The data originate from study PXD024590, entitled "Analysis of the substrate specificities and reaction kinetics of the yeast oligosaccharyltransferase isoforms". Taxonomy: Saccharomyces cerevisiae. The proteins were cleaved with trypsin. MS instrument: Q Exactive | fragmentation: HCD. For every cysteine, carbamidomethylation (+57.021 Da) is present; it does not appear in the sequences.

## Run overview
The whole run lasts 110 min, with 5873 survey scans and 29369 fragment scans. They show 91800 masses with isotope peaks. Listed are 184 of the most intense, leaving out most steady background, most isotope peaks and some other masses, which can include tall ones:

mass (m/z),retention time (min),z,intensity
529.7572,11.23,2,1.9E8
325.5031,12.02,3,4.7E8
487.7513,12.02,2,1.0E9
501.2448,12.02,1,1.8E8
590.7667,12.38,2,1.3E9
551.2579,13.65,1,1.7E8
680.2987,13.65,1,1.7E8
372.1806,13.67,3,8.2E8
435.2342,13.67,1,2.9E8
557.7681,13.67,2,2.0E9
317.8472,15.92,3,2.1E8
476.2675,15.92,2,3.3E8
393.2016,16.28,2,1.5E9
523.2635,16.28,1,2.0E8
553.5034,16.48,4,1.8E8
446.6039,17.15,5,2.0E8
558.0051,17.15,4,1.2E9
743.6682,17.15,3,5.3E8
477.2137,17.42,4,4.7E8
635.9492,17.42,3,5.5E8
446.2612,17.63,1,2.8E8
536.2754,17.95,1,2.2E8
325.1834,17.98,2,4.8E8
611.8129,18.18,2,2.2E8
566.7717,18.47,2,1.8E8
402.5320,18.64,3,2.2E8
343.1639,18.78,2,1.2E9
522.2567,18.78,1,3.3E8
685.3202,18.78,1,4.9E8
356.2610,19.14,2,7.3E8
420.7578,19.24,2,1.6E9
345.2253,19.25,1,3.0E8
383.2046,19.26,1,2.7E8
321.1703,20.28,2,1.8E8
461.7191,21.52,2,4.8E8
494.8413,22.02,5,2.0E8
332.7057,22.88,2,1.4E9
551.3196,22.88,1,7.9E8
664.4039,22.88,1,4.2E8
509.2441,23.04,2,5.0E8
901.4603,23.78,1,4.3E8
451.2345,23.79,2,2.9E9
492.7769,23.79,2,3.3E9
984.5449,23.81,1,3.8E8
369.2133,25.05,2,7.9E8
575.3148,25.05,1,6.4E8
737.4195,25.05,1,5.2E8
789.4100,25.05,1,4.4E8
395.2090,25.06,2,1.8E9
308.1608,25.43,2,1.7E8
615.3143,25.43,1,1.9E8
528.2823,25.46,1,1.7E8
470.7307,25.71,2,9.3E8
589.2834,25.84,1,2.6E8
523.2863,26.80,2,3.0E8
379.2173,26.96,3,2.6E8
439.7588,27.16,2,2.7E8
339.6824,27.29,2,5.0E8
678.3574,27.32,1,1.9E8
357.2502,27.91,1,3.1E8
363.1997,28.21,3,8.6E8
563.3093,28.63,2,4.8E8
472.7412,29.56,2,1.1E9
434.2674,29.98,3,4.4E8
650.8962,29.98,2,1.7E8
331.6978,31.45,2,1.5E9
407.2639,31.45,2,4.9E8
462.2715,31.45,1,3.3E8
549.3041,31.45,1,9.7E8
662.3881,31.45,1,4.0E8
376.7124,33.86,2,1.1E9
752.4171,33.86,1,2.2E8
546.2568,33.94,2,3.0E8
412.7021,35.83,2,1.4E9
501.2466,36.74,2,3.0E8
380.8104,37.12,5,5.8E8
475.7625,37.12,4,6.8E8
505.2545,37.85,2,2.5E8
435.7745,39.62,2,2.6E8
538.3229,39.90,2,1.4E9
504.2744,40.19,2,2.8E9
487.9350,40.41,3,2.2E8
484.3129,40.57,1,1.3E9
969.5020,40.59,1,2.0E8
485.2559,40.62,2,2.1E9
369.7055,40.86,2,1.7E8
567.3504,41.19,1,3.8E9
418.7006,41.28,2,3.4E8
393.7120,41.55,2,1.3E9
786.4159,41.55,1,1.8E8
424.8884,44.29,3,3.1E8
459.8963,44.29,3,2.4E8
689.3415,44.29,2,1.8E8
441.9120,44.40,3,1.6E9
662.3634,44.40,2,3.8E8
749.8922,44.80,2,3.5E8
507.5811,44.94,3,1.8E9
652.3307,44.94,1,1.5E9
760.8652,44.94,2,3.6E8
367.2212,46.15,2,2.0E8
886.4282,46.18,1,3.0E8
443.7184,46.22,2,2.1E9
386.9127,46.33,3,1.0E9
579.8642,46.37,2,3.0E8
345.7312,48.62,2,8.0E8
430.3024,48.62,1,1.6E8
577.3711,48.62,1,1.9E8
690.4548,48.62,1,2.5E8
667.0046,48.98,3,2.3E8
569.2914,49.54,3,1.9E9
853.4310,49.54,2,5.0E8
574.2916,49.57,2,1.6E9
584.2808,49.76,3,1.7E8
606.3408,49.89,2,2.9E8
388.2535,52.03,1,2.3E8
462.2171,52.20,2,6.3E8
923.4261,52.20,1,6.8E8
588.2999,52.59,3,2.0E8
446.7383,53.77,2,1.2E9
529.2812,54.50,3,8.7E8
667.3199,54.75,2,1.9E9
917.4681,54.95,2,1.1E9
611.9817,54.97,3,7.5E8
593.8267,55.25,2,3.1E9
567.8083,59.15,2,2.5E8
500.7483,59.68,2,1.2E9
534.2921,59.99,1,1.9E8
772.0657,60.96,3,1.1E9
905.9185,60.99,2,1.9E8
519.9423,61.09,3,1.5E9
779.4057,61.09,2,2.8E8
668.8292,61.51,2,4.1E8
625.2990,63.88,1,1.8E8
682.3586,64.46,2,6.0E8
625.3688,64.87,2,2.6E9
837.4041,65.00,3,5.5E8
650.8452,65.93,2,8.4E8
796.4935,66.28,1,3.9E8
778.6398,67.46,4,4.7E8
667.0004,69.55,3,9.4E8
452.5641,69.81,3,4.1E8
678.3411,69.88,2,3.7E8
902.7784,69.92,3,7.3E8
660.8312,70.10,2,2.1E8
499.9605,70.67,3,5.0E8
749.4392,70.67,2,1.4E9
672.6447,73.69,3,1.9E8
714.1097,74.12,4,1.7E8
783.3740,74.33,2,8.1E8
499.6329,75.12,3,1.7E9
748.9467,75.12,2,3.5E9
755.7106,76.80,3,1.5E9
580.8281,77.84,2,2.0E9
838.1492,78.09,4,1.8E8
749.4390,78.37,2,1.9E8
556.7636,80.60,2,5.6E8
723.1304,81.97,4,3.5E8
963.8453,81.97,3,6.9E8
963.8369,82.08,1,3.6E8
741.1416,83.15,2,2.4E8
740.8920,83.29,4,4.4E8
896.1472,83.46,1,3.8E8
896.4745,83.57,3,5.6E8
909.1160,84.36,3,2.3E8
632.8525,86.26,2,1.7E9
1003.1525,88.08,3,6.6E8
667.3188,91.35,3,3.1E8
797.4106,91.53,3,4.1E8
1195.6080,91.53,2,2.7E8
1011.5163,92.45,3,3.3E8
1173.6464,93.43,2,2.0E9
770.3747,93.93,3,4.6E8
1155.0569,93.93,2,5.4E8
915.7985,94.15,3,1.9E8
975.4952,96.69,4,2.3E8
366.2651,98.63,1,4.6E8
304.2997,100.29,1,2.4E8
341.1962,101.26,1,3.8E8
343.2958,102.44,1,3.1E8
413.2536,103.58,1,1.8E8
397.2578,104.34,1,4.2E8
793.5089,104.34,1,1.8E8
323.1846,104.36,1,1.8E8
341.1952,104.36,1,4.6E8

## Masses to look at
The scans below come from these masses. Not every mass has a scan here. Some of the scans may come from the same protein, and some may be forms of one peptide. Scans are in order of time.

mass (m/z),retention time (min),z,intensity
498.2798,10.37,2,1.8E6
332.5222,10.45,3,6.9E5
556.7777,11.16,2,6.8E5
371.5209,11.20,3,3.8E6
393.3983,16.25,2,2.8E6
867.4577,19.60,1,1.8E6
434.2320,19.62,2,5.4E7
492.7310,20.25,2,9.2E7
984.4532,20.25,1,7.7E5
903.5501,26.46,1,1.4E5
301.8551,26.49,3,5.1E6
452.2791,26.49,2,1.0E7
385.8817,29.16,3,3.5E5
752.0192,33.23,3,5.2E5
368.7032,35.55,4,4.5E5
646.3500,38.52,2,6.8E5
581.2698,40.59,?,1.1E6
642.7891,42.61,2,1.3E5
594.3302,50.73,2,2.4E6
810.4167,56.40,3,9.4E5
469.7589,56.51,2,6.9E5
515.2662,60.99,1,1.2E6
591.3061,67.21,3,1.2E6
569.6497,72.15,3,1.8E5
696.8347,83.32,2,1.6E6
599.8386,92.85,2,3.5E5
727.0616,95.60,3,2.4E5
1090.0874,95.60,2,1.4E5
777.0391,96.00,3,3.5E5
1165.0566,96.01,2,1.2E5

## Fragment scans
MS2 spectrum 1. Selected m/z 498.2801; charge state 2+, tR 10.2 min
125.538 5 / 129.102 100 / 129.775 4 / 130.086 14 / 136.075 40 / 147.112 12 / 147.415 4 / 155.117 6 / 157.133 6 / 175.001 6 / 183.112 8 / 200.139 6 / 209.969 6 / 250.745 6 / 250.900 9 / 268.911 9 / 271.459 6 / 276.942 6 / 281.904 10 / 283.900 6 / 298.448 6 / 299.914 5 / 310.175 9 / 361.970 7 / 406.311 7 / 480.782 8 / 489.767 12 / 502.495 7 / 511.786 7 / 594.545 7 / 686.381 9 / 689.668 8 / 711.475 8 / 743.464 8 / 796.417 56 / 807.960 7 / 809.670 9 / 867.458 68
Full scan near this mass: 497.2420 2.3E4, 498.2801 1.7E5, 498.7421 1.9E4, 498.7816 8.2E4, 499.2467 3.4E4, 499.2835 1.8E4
Interpretation: KASLTNAYK
How sure: almost certain
Matched peaks: 129.102 = y1-H2O, 130.086 = y1-NH3, 136.075 = Imm-Y, 147.112 = y1, 183.112 = b2-NH3, 200.139 = b2, 310.175 = y2, 489.767 = precursor-NH3++, 686.381 = b7, 796.417 = y7, 867.458 = y8

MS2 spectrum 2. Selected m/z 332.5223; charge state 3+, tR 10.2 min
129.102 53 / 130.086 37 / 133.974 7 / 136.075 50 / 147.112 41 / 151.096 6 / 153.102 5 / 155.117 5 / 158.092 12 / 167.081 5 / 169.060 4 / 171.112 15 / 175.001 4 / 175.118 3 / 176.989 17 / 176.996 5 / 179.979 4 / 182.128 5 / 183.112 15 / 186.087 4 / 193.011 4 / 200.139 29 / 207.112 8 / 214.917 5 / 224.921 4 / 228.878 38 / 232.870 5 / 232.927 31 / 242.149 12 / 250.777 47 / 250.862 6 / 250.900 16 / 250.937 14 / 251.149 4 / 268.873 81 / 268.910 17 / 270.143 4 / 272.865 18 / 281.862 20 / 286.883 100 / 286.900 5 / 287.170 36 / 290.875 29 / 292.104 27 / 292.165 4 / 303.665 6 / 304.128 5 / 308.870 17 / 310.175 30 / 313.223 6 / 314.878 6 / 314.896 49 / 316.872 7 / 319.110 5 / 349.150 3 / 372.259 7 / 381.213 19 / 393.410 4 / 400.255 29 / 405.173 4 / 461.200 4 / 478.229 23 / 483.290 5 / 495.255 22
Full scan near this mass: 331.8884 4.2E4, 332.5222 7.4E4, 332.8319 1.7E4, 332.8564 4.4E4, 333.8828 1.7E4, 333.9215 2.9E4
Same neutral mass as scan 1, at another charge and at about the same time. The peaks in common include that scan's b2, y1 and y2.
Interpretation: KASLTNAYK
How sure: almost certain
Matched peaks: 129.102 = y1-H2O, 130.086 = y1-NH3, 136.075 = Imm-Y, 147.112 = y1, 182.128 = b2-H2O, 183.112 = b2-NH3, 200.139 = b2, 242.149 = b5-H2O++, 270.143 = b3-NH3, 287.170 = b3, 292.165 = y2-H2O, 310.175 = y2, 349.150 = int(NAY), 372.259 = a4, 381.213 = y3, 400.255 = b4, 478.229 = y4-NH3, 483.290 = b5-H2O, 495.255 = y4

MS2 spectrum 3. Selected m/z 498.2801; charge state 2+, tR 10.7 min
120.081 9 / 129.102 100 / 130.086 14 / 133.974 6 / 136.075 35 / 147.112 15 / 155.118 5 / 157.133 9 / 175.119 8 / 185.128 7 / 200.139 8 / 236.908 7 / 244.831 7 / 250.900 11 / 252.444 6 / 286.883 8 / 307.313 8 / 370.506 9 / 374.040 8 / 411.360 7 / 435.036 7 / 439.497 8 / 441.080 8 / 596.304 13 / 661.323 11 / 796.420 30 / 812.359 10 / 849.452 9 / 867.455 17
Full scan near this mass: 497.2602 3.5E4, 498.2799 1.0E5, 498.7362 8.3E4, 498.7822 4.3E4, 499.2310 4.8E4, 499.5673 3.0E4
Same precursor as scan 1. Recurring here: that scan's b2, y1, y7 and y8.
Interpretation: KASLTNAYK
How sure: almost certain
Matched peaks: 129.102 = y1-H2O, 130.086 = y1-NH3, 136.075 = Imm-Y, 147.112 = y1, 200.139 = b2, 596.304 = y5, 796.420 = y7, 849.452 = b8, 867.455 = y8

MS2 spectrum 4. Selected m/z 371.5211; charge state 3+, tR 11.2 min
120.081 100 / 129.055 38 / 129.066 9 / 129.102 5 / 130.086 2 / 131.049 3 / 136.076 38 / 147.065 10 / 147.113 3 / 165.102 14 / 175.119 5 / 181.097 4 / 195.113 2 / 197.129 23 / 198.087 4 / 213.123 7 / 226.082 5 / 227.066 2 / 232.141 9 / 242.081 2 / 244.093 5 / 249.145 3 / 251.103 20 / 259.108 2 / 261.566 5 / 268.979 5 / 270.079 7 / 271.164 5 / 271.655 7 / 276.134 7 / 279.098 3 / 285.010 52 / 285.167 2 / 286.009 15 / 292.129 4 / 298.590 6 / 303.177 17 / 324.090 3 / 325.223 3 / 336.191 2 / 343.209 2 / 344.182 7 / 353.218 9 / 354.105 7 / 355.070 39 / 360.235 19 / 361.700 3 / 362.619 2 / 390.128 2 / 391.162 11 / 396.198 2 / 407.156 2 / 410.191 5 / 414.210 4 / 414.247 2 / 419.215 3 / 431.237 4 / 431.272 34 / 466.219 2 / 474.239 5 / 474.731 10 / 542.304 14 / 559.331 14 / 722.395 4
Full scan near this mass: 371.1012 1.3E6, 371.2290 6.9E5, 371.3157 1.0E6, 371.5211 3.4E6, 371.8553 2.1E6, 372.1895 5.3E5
Interpretation: FQDYQAGRK
How sure: almost certain
Matched peaks: 120.081 = Imm-F, 129.066 = int(AG), 129.102 = y1-H2O, 130.086 = y1-NH3, 136.076 = Imm-Y, 147.113 = y1, 244.093 = int(QD), 251.103 = int(DY-CO), 259.108 = b2-NH3, 271.655 = y5-NH3++, 276.134 = b2, 279.098 = int(DY), 285.167 = int(AGR), 292.129 = int(YQ), 343.209 = y3-NH3, 360.235 = y3, 361.700 = y6++, 391.162 = b3, 407.156 = int(QDY), 414.247 = y4-NH3, 419.215 = y7++, 431.272 = y4, 474.239 = y8-H2O++, 474.731 = y8-NH3++, 542.304 = y5-NH3, 559.331 = y5, 722.395 = y6

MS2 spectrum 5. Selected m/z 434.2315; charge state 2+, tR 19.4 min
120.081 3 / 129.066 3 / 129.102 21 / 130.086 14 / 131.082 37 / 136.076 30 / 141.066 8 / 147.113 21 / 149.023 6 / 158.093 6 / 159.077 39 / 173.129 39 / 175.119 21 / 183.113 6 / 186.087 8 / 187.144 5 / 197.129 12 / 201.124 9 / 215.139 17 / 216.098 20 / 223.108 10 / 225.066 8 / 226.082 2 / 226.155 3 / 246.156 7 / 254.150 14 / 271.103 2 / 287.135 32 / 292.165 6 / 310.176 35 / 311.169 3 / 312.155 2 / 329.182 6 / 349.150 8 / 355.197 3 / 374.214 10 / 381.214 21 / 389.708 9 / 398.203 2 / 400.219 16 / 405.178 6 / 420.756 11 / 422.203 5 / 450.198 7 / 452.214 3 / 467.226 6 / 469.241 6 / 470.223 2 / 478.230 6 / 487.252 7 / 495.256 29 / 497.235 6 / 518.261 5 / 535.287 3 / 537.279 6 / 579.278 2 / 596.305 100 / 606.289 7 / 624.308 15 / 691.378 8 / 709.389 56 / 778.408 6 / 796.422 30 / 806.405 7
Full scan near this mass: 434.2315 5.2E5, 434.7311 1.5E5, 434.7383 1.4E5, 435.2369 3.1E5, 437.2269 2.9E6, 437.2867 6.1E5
Relative to scan 2, the neutral mass is about 128.10 Da lighter. Shared peaks include that scan's y1, y2, y3 and y4. Shifted by that mass: scan 2's b3 to 159.077 (b2 here).
Interpretation: ASLTNAYK
How sure: almost certain
Matched peaks: 129.102 = y1-H2O, 130.086 = y1-NH3, 131.082 = a2, 136.076 = Imm-Y, 141.066 = b2-H2O, 147.113 = y1, 158.093 = int(NA-CO), 159.077 = b2, 173.129 = int(SL-CO), 183.113 = int(SL-H2O), 186.087 = int(NA), 187.144 = int(LT-CO), 197.129 = int(LT-H2O), 201.124 = int(SL), 215.139 = int(LT), 216.098 = int(TN), 254.150 = b3-H2O, 287.135 = int(TNA), 292.165 = y2-H2O, 310.176 = y2, 311.169 = int(LTN-H2O), 329.182 = int(LTN), 349.150 = int(NAY), 355.197 = y6++, 381.214 = y3, 389.708 = y7-H2O++, 400.219 = int(LTNA), 450.198 = int(TNAY), 469.241 = b5-H2O, 470.223 = b5-NH3, 478.230 = y4-NH3, 487.252 = b5, 495.256 = y4, 579.278 = y5-NH3, 596.305 = y5, 691.378 = y6-H2O, 709.389 = y6, 778.408 = y7-H2O, 796.422 = y7

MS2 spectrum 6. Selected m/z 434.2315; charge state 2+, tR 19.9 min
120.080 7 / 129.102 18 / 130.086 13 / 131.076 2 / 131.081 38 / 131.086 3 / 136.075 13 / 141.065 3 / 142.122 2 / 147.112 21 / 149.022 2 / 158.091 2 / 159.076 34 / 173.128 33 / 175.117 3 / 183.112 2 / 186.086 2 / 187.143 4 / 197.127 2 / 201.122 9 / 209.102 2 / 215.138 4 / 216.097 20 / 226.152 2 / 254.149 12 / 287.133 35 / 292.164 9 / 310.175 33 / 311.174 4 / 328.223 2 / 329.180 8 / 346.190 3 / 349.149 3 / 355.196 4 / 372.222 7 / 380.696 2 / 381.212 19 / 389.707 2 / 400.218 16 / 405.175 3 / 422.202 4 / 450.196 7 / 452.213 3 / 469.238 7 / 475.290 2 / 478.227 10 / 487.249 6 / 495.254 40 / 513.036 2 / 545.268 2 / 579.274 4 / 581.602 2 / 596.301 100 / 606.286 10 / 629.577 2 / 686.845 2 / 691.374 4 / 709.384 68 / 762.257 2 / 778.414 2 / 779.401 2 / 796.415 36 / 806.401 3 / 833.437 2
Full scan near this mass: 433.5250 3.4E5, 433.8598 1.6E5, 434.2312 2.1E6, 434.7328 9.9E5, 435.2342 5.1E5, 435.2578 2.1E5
The same precursor as scan 5. Recurring here: scan 5's y1, y2, y3, y4, y5, y6, y6++ and y7.
Interpretation: ASLTNAYK
How sure: almost certain
Matched peaks: 129.102 = y1-H2O, 130.086 = y1-NH3, 131.081 = a2, 136.075 = Imm-Y, 141.065 = b2-H2O, 147.112 = y1, 158.091 = int(NA-CO), 159.076 = b2, 173.128 = int(SL-CO), 183.112 = int(SL-H2O), 186.086 = int(NA), 187.143 = int(LT-CO), 197.127 = int(LT-H2O), 201.122 = int(SL), 215.138 = int(LT), 216.097 = int(TN), 254.149 = b3-H2O, 287.133 = int(TNA), 292.164 = y2-H2O, 310.175 = y2, 329.180 = int(LTN), 346.190 = y6-H2O++, 349.149 = int(NAY), 355.196 = y6++, 381.212 = y3, 389.707 = y7-H2O++, 400.218 = int(LTNA), 450.196 = int(TNAY), 469.238 = b5-H2O, 478.227 = y4-NH3, 487.249 = b5, 495.254 = y4, 579.274 = y5-NH3, 596.301 = y5, 691.374 = y6-H2O, 709.384 = y6, 796.415 = y7

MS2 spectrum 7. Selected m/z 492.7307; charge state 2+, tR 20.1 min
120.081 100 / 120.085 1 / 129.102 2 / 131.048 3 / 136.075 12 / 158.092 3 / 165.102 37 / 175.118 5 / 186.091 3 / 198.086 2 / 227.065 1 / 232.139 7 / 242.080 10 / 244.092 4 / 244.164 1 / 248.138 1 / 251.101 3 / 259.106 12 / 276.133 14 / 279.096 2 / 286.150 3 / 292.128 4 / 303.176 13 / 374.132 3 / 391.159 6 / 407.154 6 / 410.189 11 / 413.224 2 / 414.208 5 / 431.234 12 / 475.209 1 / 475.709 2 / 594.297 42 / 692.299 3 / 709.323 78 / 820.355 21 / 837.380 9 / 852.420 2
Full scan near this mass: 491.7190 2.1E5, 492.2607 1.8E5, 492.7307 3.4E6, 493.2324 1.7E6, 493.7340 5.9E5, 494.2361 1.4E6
Compared with scan 4, this peptide measures about 128.09 Da lighter. Shared peaks include scan 4's b2 and b3. Moved by the same mass: scan 4's y3 to 232.139 (y2 here), y4 to 303.176 (y3 here), y5 to 431.234 (y4 here), y6 to 594.297 (y5 here).
Interpretation: FQDYQAGR
How sure: almost certain
Matched peaks: 120.081 = Imm-F, 136.075 = Imm-Y, 158.092 = y1-NH3, 175.118 = y1, 232.139 = y2, 244.092 = int(QD), 248.138 = a2, 251.101 = int(DY-CO), 259.106 = b2-NH3, 276.133 = b2, 279.096 = int(DY), 286.150 = y3-NH3, 292.128 = int(YQ), 303.176 = y3, 374.132 = b3-NH3, 391.159 = b3, 407.154 = int(QDY), 410.189 = y7-H2O++, 413.224 = y4-H2O, 414.208 = y4-NH3, 431.234 = y4, 594.297 = y5, 692.299 = y6-NH3, 709.323 = y6, 820.355 = y7-NH3, 837.380 = y7

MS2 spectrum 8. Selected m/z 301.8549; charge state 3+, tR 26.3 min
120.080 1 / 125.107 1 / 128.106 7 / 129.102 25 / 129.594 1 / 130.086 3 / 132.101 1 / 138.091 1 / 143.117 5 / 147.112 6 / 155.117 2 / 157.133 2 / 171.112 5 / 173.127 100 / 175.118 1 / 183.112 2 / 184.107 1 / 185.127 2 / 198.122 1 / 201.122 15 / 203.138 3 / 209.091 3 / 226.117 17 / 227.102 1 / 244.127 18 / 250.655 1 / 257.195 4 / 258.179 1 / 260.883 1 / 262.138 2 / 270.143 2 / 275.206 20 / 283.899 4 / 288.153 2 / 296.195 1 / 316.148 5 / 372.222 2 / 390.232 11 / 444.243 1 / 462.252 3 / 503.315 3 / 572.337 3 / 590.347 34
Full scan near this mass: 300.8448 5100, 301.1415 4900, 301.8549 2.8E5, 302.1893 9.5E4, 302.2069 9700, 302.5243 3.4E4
Interpretation: LSISIDKK
How sure: almost certain
Matched peaks: 129.102 = y1-H2O, 129.594 = y2-NH3++, 130.086 = y1-NH3, 147.112 = y1, 173.127 = a2, 183.112 = b2-H2O, 201.122 = b2, 244.127 = int(DK), 257.195 = y2-H2O, 258.179 = y2-NH3, 270.143 = int(SIS-H2O), 275.206 = y2, 288.153 = int(SIS), 296.195 = b3-H2O, 316.148 = int(SID), 372.222 = y3-H2O, 390.232 = y3, 444.243 = int(SIDK), 503.315 = y4, 572.337 = y5-H2O, 590.347 = y5

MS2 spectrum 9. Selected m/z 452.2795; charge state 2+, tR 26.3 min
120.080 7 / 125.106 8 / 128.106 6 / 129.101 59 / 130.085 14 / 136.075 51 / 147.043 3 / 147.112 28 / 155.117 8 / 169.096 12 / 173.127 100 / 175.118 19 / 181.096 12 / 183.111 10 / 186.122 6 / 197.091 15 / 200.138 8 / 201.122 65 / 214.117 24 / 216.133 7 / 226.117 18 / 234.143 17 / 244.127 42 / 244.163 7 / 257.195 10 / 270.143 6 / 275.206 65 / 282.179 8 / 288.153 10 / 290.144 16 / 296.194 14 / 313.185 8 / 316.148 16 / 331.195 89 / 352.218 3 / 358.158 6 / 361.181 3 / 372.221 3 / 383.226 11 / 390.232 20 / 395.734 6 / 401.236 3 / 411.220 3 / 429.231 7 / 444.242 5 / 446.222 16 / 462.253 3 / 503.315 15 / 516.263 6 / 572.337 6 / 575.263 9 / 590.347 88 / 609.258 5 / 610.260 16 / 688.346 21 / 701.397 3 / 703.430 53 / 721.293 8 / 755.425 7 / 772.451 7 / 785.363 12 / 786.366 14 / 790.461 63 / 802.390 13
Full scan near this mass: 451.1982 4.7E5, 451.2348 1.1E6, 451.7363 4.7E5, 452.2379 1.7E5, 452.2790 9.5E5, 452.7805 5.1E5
The same neutral mass as scan 8, at another charge and at about the same time. Recurring here: scan 8's b2, y1, y2, y3, y4 and y5.
Interpretation: LSISIDKK
How sure: almost certain
Matched peaks: 129.101 = y1-H2O, 130.085 = y1-NH3, 147.112 = y1, 173.127 = a2, 183.111 = b2-H2O, 201.122 = b2, 216.133 = int(DK-CO), 244.127 = int(DK), 257.195 = y2-H2O, 270.143 = int(SIS-H2O), 275.206 = y2, 288.153 = int(SIS), 296.194 = b3-H2O, 316.148 = int(SID), 352.218 = y6++, 372.221 = y3-H2O, 383.226 = b4-H2O, 390.232 = y3, 395.734 = y7++, 401.236 = b4, 429.231 = int(ISID), 444.242 = int(SIDK), 503.315 = y4, 572.337 = y5-H2O, 590.347 = y5, 703.430 = y6, 772.451 = y7-H2O, 790.461 = y7
Probable co-eluting peptide: VNLEDPSK (2+, m/z 451.23): 214.117 = b2, 234.143 = y2, 331.195 = y3, 446.222 = y4, 575.263 = y5, 688.346 = y6, 802.390 = y7

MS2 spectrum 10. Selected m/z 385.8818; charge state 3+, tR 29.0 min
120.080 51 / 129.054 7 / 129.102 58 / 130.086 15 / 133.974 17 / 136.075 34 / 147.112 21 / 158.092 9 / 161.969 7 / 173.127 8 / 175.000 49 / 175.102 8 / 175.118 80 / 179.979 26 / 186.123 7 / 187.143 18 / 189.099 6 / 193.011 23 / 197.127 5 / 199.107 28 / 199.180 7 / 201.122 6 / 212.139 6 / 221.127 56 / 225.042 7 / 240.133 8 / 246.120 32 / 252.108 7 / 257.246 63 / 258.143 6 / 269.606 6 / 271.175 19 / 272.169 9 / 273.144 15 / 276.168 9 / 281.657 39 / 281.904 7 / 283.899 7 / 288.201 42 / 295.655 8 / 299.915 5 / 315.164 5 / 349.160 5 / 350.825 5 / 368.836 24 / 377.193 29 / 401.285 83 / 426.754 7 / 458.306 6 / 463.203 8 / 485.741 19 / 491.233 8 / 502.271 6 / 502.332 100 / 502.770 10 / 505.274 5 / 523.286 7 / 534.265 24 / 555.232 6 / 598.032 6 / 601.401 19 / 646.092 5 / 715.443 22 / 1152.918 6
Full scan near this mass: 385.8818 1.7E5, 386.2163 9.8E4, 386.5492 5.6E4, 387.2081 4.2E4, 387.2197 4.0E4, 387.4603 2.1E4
Interpretation: M[+15.9949]GVHNVTLLR
How sure: almost certain
Matched peaks: 158.092 = y1-NH3, 175.118 = y1, 240.133 = b3-CH4SO, 269.606 = b5-NH3++, 271.175 = y2-NH3, 288.201 = y2, 315.164 = int(NVT), 377.193 = b4-CH4SO, 401.285 = y3, 426.754 = y7++, 491.233 = b5-CH4SO, 502.332 = y4, 555.232 = b5, 601.401 = y5, 715.443 = y6

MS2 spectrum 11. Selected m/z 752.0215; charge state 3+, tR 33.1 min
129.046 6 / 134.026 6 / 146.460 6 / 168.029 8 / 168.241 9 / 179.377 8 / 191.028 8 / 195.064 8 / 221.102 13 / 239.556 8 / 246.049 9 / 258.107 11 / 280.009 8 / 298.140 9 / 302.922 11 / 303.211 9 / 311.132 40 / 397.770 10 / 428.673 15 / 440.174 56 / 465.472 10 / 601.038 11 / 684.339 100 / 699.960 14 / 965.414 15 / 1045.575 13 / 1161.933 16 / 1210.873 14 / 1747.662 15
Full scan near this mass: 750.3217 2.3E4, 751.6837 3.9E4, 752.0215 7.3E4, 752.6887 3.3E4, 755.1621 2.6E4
Interpretation: no peptide assigned

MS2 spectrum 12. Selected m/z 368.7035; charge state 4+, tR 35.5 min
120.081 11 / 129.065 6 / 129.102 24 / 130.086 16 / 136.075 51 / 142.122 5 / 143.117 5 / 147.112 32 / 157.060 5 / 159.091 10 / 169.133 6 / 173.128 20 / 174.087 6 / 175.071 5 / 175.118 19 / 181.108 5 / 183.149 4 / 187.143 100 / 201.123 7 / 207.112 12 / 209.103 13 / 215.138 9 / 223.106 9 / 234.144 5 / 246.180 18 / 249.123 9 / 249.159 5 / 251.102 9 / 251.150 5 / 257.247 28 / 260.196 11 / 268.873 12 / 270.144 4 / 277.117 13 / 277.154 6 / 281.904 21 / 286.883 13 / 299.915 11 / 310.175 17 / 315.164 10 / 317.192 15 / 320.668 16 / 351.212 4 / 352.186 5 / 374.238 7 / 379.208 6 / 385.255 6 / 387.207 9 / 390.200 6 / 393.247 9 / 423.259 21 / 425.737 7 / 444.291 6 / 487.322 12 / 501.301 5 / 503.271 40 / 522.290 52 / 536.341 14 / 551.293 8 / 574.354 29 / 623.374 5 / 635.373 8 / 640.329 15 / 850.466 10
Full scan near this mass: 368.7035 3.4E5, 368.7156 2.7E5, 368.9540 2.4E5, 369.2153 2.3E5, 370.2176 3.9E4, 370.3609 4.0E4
Interpretation: AGALHATPLHWAAR
How sure: almost certain
Matched peaks: 129.065 = b2, 159.091 = Imm-W, 175.118 = y1, 317.192 = y3, 320.668 = y5++, 387.207 = y10+++, 425.737 = y7++, 503.271 = y4, 640.329 = y5, 850.466 = y7

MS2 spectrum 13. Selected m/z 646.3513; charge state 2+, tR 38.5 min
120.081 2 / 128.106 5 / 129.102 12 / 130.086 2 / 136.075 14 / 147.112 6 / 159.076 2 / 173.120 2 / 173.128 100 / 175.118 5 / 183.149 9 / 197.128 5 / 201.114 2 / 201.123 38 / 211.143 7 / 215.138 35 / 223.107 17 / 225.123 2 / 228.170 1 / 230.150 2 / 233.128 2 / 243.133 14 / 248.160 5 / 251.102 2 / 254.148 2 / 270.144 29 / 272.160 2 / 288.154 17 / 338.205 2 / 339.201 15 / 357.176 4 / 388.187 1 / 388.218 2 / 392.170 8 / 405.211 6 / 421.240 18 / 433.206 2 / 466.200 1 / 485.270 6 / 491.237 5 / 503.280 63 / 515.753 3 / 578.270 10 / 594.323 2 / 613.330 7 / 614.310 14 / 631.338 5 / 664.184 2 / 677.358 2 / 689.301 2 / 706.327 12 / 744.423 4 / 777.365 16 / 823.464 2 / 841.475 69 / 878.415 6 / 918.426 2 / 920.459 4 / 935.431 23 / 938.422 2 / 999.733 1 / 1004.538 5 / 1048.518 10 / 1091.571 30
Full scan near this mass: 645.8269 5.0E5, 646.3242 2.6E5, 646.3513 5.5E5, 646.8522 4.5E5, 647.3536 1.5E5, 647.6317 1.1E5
Interpretation: TVSYPIQPSATK
How sure: almost certain
Matched peaks: 129.102 = y1-H2O, 130.086 = y1-NH3, 136.075 = Imm-Y, 147.112 = y1, 159.076 = int(SA), 173.128 = a2, 183.149 = int(PI-CO), 201.123 = b2, 211.143 = int(PI), 223.107 = int(SY-CO), 230.150 = y2-H2O, 248.160 = y2, 251.102 = int(SY), 270.144 = b3-H2O, 288.154 = b3, 339.201 = int(PIQ), 357.176 = int(PSAT), 388.218 = y4-H2O, 421.240 = y8++, 433.206 = b4-H2O, 485.270 = y5-H2O, 503.280 = y5, 594.323 = int(PIQPSA), 613.330 = y6-H2O, 614.310 = y6-NH3, 631.338 = y6, 744.423 = y7, 823.464 = y8-H2O, 841.475 = y8, 1004.538 = y9, 1091.571 = y10

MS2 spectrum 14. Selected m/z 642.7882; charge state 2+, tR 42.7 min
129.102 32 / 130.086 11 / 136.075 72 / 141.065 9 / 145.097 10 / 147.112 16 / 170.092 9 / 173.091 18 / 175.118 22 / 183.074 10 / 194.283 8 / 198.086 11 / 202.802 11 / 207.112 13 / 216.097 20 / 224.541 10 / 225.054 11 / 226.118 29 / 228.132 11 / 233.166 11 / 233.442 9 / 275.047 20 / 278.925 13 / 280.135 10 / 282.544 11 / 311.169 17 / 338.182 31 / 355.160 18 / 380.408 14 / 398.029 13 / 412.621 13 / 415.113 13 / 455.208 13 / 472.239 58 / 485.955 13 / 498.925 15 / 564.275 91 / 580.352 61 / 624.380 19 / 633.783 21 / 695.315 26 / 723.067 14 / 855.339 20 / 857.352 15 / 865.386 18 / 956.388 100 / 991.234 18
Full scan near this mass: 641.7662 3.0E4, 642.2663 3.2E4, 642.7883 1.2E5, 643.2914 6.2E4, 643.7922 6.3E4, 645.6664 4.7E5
Interpretation: QSITCMPEYR
How sure: almost certain
Matched peaks: 136.075 = Imm-Y, 175.118 = y1, 198.086 = b2-H2O, 216.097 = b2, 311.169 = b3-H2O, 338.182 = y2, 564.275 = y4, 633.783 = precursor-H2O++, 695.315 = y5, 855.339 = y6, 956.388 = y7

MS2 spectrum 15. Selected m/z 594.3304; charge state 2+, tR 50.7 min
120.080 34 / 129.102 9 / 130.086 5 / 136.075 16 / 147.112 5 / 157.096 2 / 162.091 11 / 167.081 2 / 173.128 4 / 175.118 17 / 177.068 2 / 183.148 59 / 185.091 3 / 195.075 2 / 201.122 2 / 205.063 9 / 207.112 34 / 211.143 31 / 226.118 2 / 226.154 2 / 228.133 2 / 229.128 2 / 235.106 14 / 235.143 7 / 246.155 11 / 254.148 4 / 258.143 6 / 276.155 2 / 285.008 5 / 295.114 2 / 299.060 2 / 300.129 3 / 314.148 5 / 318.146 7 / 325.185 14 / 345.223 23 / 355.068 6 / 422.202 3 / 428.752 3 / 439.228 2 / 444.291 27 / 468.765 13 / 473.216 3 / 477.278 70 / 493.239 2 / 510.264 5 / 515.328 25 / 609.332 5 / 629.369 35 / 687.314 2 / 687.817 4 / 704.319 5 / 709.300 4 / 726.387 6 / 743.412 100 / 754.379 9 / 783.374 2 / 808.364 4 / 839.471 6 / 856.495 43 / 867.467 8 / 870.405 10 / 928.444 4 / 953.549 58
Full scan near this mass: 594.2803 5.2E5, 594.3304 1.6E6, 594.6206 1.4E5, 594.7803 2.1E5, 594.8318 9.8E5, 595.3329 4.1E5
Interpretation: FSPLNNAVVAR
How sure: almost certain
Matched peaks: 120.080 = Imm-F, 157.096 = int(SP-CO), 167.081 = int(SP-H2O), 175.118 = y1, 183.148 = int(PL-CO), 185.091 = int(SP), 207.112 = a2, 211.143 = int(PL), 228.133 = int(LN), 229.128 = y2-NH3, 235.106 = b2, 246.155 = y2, 300.129 = int(NNA), 314.148 = b3-H2O, 325.185 = int(PLN), 345.223 = y3, 428.752 = y8++, 439.228 = int(PLNN), 444.291 = y4, 468.765 = y9-NH3++, 477.278 = y9++, 510.264 = int(PLNNA), 515.328 = y5, 609.332 = int(PLNNAV), 629.369 = y6, 726.387 = y7-NH3, 743.412 = y7, 839.471 = y8-NH3, 856.495 = y8, 953.549 = y9

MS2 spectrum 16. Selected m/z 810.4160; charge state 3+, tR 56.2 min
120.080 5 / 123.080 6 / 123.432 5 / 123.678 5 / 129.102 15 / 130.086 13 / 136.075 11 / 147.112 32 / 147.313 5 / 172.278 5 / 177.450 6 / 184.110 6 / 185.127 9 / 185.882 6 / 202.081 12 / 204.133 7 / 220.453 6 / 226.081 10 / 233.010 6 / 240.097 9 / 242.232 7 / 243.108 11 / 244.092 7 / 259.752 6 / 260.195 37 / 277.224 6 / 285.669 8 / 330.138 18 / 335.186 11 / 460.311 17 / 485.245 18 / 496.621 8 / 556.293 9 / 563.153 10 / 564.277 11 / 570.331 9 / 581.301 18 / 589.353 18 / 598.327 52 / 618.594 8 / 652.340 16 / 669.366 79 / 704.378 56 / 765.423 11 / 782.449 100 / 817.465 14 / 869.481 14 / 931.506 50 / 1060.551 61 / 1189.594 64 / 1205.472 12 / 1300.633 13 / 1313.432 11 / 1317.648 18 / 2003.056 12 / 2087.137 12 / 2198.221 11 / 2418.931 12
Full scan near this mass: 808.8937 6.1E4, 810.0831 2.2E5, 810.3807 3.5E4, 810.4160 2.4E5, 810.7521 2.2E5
Interpretation: KNNQIAISNQQEENLDESILK with an M+1 precursor
How sure: almost certain
Matched peaks: 129.102 = y1-H2O, 130.086 = y1-NH3, 147.112 = y1, 185.127 = int(IA), 202.081 = int(SN), 226.081 = int(EN-H2O), 243.108 = int(NQ), 244.092 = int(EN), 260.195 = y2, 330.138 = int(SNQ), 335.186 = b6++, 460.311 = y4, 485.245 = b4, 556.293 = b10++, 570.331 = a5, 581.301 = b5-NH3, 589.353 = y5, 598.327 = b5, 652.340 = b6-NH3, 669.366 = b6, 704.378 = y6, 765.423 = b7-NH3, 782.449 = b7, 817.465 = y7, 869.481 = b8, 931.506 = y8, 1060.551 = y9, 1189.594 = y10, 1300.633 = y11-NH3, 1317.648 = y11

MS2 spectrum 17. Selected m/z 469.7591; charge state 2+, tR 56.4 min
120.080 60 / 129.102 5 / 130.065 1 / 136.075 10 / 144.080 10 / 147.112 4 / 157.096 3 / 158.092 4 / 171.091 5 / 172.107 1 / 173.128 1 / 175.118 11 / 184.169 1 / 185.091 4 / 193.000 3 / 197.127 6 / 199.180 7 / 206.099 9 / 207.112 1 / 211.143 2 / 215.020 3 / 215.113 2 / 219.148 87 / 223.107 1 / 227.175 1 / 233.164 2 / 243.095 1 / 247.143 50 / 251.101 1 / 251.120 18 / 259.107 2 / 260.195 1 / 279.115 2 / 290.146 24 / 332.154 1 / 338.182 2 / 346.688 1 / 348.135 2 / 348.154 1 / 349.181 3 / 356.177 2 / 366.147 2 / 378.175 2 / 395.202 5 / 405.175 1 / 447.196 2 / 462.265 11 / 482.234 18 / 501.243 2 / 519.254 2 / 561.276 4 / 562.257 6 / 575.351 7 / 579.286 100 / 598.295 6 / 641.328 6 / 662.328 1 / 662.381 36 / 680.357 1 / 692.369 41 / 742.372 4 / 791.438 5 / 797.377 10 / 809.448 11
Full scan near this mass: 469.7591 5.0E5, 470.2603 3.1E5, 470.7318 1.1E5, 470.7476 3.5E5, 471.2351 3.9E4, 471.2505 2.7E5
Interpretation: FVLPSYGR
How sure: almost certain
Matched peaks: 120.080 = Imm-F, 136.075 = Imm-Y, 157.096 = int(PS-CO), 158.092 = y1-NH3, 175.118 = y1, 185.091 = int(PS), 211.143 = int(LP), 215.113 = y2-NH3, 219.148 = a2, 223.107 = int(SY-CO), 247.143 = b2, 251.101 = int(SY), 290.146 = y5++, 346.688 = y6++, 348.154 = int(PSY), 378.175 = y3-NH3, 395.202 = y3, 405.175 = int(PSYG), 482.234 = y4, 561.276 = y5-H2O, 562.257 = y5-NH3, 579.286 = y5, 692.369 = y6, 791.438 = y7

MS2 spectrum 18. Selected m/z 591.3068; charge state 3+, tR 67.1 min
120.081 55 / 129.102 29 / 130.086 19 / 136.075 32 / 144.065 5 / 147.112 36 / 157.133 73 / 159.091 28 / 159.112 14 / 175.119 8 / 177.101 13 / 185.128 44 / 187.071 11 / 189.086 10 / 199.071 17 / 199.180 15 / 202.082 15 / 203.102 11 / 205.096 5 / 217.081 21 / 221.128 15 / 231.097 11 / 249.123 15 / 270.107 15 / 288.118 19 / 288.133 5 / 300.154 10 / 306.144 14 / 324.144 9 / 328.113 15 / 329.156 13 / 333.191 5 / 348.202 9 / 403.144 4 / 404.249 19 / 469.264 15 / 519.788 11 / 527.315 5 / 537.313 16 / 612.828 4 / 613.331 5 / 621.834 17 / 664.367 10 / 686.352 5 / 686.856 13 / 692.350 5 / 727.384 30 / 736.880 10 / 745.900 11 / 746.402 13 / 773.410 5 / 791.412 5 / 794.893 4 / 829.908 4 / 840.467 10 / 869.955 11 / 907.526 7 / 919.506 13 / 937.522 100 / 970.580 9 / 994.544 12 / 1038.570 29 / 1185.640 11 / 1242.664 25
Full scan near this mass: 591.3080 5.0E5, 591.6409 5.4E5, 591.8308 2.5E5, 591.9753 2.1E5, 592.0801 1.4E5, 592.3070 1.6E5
Interpretation: IADTEGFTPLHWGTVK
How sure: almost certain
Matched peaks: 120.081 = Imm-F, 129.102 = y1-H2O, 130.086 = y1-NH3, 147.112 = y1, 157.133 = a2, 159.091 = Imm-W, 177.101 = int(GF-CO), 185.128 = b2, 187.071 = int(AD), 189.086 = int(DT-CO), 199.071 = int(DT-H2O), 203.102 = int(TE-CO), 205.096 = int(GF), 217.081 = int(DT), 221.128 = int(FT-CO), 231.097 = int(TE), 249.123 = int(FT), 270.107 = int(ADT-H2O), 288.118 = int(ADT), 288.133 = int(GFT-H2O), 300.154 = b3, 306.144 = int(GFT), 324.144 = int(HW), 348.202 = int(PLH), 403.144 = int(DTEG), 404.249 = y4, 469.264 = y8++, 519.788 = y9++, 612.828 = y11-H2O++, 613.331 = y11-H2O++ isotope, 621.834 = y11++, 686.352 = y12++, 692.350 = int(PLHWGT), 727.384 = y6, 736.880 = y13++, 829.908 = y15++, 840.467 = y7, 919.506 = y8-H2O, 937.522 = y8, 1038.570 = y9, 1185.640 = y10, 1242.664 = y11

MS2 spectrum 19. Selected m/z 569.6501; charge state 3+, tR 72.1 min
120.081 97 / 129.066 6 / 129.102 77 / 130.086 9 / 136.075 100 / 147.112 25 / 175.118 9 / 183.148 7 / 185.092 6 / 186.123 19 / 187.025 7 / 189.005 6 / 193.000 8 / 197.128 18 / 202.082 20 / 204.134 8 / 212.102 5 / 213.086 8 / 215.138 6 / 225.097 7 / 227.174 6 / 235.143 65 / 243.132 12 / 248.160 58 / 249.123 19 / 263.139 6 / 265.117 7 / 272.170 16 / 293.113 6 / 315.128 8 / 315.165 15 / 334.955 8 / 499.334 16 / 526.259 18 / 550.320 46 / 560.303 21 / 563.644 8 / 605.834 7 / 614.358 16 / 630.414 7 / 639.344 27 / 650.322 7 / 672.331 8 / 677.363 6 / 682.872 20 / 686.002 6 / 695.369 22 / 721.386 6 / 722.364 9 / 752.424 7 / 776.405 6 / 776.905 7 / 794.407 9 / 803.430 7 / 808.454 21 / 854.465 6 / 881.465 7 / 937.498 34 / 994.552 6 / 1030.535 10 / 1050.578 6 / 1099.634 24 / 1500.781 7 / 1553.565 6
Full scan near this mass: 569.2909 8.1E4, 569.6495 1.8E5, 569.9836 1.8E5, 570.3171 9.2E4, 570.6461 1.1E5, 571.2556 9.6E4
Interpretation: QTISNLLEIGKFDTK
How sure: almost certain
Matched peaks: 120.081 = Imm-F, 129.102 = y1-H2O, 130.086 = y1-NH3, 147.112 = y1, 212.102 = b2-H2O, 213.086 = b2-NH3, 248.160 = y2, 315.165 = int(ISN), 526.259 = b5-H2O, 563.644 = precursor-H2O+++, 639.344 = b6-H2O, 677.363 = y6-H2O, 682.872 = y12++, 695.369 = y6, 721.386 = b13-H2O++, 752.424 = b7-H2O, 808.454 = y7, 881.465 = b8-H2O, 937.498 = y8, 994.552 = b9-H2O, 1050.578 = y9

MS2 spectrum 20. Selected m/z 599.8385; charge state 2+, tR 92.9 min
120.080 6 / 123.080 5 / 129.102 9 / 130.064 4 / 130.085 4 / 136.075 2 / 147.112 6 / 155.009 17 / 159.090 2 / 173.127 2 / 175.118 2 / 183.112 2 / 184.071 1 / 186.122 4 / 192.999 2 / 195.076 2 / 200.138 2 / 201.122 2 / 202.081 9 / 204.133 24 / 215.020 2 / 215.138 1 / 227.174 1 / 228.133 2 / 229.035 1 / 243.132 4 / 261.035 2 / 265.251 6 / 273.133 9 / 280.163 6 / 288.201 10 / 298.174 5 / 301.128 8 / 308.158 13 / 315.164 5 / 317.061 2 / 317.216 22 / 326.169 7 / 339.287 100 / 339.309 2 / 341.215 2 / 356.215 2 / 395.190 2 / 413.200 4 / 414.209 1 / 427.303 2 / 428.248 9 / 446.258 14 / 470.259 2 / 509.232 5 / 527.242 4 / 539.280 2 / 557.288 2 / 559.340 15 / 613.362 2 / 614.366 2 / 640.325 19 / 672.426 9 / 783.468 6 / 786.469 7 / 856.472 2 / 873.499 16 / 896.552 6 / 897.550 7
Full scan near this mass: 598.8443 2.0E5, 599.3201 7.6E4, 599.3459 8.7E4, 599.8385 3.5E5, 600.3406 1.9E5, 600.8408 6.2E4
Interpretation: [-17.0265]-QTISNLLEIGK
How sure: almost certain
Matched peaks: 129.102 = y1-H2O, 130.085 = y1-NH3, 147.112 = y1, 173.127 = int(IS-CO), 183.112 = int(IS-H2O), 184.071 = int(SN-H2O), 186.122 = y2-H2O, 195.076 = b2-H2O, 200.138 = int(NL-CO), 201.122 = int(IS), 202.081 = int(SN), 204.133 = y2, 215.138 = int(TI), 227.174 = int(LL), 228.133 = int(NL), 243.132 = int(LE), 298.174 = a3, 308.158 = b3-H2O, 315.164 = int(ISN), 317.216 = y3, 326.169 = b3, 341.215 = int(NLL), 356.215 = int(LLE), 395.190 = b4-H2O, 413.200 = b4, 428.248 = y4-H2O, 446.258 = y4, 470.259 = int(NLLE), 509.232 = b5-H2O, 527.242 = b5, 559.340 = y5, 640.325 = b6, 672.426 = y6, 786.469 = y7, 856.472 = y8-NH3, 873.499 = y8
Probable co-eluting peptide: NWLGLPIDIR (2+, m/z 598.84): 175.118 = y1, 288.201 = y2, 301.128 = b2, 414.209 = b3, 613.362 = y5, 783.468 = y7, 896.552 = y8

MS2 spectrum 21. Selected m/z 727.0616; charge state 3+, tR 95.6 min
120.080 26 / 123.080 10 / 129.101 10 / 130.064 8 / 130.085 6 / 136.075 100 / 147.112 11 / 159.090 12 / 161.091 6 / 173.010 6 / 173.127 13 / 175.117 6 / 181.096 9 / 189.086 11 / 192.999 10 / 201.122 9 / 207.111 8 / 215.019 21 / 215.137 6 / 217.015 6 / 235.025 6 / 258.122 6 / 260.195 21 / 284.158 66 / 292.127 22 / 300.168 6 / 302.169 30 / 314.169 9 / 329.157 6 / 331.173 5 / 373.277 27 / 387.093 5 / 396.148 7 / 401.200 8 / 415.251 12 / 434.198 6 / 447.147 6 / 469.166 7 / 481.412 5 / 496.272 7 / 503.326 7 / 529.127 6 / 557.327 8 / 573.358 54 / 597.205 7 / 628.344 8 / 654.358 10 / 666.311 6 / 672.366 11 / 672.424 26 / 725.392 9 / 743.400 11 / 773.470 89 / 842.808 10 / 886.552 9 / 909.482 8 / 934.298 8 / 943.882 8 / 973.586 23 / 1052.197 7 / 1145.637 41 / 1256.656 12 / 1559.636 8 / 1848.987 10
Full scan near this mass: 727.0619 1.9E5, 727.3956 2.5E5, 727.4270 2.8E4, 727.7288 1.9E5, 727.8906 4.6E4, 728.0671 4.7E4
Interpretation: TSLLWAAYQGDSLTVAELLK
How sure: almost certain
Matched peaks: 129.101 = y1-H2O, 130.085 = y1-NH3, 136.075 = Imm-Y, 147.112 = y1, 159.090 = Imm-W, 161.091 = a2, 173.127 = int(SL-CO), 189.086 = b2, 201.122 = int(SL), 215.137 = int(LT), 258.122 = int(WA), 260.195 = y2, 284.158 = b3-H2O, 292.127 = int(YQ), 300.168 = int(LW), 302.169 = b3, 314.169 = int(AEL), 329.157 = int(WAA), 373.277 = y3, 401.200 = int(TVAE), 415.251 = b4, 434.198 = int(AAYQ), 573.358 = y5, 628.344 = y12-H2O++, 654.358 = b6-H2O, 672.366 = b6, 672.424 = y6, 725.392 = b7-H2O, 743.400 = b7, 773.470 = y7, 886.552 = y8, 973.586 = y9, 1145.637 = y11, 1256.656 = y12-NH3

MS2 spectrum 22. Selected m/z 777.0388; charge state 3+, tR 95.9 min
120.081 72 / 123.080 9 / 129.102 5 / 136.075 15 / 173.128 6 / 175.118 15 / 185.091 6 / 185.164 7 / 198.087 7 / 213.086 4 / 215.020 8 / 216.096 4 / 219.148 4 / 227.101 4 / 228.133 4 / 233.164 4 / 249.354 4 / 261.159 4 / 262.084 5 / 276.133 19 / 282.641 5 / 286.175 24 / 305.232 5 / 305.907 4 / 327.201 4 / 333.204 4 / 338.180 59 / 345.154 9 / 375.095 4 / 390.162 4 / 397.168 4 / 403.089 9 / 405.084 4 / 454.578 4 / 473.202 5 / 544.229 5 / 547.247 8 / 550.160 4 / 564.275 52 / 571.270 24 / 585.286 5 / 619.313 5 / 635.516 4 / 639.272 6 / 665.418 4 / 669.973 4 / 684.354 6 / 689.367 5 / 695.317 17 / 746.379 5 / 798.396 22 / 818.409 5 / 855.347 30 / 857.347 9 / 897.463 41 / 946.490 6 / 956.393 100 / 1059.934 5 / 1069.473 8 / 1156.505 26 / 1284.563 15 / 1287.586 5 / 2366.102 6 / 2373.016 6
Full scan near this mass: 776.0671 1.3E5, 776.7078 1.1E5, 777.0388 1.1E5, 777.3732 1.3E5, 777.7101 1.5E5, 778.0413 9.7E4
Interpretation: DPTTGVINVFQSITCMPEYR with an M+1 precursor
How sure: almost certain
Matched peaks: 120.081 = Imm-F, 136.075 = Imm-Y, 175.118 = y1, 185.091 = a2, 198.087 = int(QS-H2O), 213.086 = b2, 216.096 = int(QS), 227.101 = int(PE), 228.133 = int(IN), 262.084 = int(TC), 276.133 = int(FQ), 282.641 = y4++, 327.201 = int(VIN), 338.180 = y2, 390.162 = int(PEY), 397.168 = b4-H2O, 547.247 = y4-NH3, 564.275 = y4, 571.270 = b6, 684.354 = b7, 695.317 = y5, 798.396 = b8, 855.347 = y6, 897.463 = b9, 956.393 = y7, 1069.473 = y8, 1156.505 = y9, 1284.563 = y10

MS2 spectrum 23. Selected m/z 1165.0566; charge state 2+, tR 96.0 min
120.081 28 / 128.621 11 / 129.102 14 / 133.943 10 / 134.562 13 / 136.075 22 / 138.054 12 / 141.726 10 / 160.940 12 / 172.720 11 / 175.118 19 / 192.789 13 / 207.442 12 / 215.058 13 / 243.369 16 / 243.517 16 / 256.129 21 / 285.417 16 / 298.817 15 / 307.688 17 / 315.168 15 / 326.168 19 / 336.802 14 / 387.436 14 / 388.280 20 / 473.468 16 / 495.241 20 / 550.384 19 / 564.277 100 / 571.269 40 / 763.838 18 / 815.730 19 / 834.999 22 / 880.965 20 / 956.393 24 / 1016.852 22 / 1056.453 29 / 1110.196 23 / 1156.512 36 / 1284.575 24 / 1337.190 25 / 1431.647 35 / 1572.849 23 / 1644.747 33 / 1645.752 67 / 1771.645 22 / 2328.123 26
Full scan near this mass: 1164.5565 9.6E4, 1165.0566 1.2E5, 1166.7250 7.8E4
Interpretation: DPTTGVINVFQSITCMPEYR with an M+1 precursor
How sure: highly likely
Matched peaks: 120.081 = Imm-F, 136.075 = Imm-Y, 175.118 = y1, 564.277 = y4, 571.269 = b6, 956.393 = y7, 1156.512 = y9, 1284.575 = y10, 1431.647 = y11, 1644.747 = y13, 1645.752 = y13 isotope

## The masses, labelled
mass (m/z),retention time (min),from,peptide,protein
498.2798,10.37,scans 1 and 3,KASLTNAYK,NUP116
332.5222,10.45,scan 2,KASLTNAYK,NUP116
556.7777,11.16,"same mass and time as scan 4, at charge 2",FQDYQAGRK,NUP116
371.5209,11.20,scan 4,FQDYQAGRK,NUP116
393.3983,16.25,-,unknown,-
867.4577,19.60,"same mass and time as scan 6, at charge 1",ASLTNAYK,NUP116
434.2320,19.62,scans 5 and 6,ASLTNAYK,NUP116
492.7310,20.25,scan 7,FQDYQAGR,NUP116
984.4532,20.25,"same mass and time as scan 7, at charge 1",FQDYQAGR,NUP116
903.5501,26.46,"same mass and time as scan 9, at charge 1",LSISIDKK,NUP116
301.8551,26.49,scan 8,LSISIDKK,NUP116
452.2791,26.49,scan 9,LSISIDKK,NUP116
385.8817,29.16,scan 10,M[+15.9949]GVHNVTLLR,AKR1
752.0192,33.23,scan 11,unknown,-
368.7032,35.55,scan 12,AGALHATPLHWAAR,AKR1
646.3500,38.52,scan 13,TVSYPIQPSATK,NUP116
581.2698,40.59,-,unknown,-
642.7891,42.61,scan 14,QSITCMPEYR,NUP116
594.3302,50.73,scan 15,FSPLNNAVVAR,AKR1
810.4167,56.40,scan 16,KNNQIAISNQQEENLDESILK with an M+1 precursor,NUP116
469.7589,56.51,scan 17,FVLPSYGR,AKR1
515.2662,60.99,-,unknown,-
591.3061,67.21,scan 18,IADTEGFTPLHWGTVK,AKR1
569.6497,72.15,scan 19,QTISNLLEIGKFDTK,AKR1
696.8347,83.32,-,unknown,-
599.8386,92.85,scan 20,[-17.0265]-QTISNLLEIGK,AKR1
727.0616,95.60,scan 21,TSLLWAAYQGDSLTVAELLK,AKR1
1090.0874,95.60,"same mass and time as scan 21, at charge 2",TSLLWAAYQGDSLTVAELLK,AKR1
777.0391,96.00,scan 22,DPTTGVINVFQSITCMPEYR with an M+1 precursor,NUP116
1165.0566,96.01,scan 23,DPTTGVINVFQSITCMPEYR with an M+1 precursor,NUP116

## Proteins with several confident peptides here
- Scans 1, 2, 3, 4, 5, 6, 7, 8, 9, 13, 14, 16, 22 and 23: 9 peptides of Nucleoporin NUP116/NSP116 (NUP116, Q02630). These scans cover residues 130-149, 158-166, 759-770, 778-786 and 815-842 of its 1113 residues.
- Scans 10, 12, 15, 17, 18, 19, 20 and 21: 8 peptides of Palmitoyltransferase AKR1 (AKR1, P39010). These scans cover residues 139-152, 216-235, 242-257, 367-384, 455-469 and 485-495 of its 764 residues.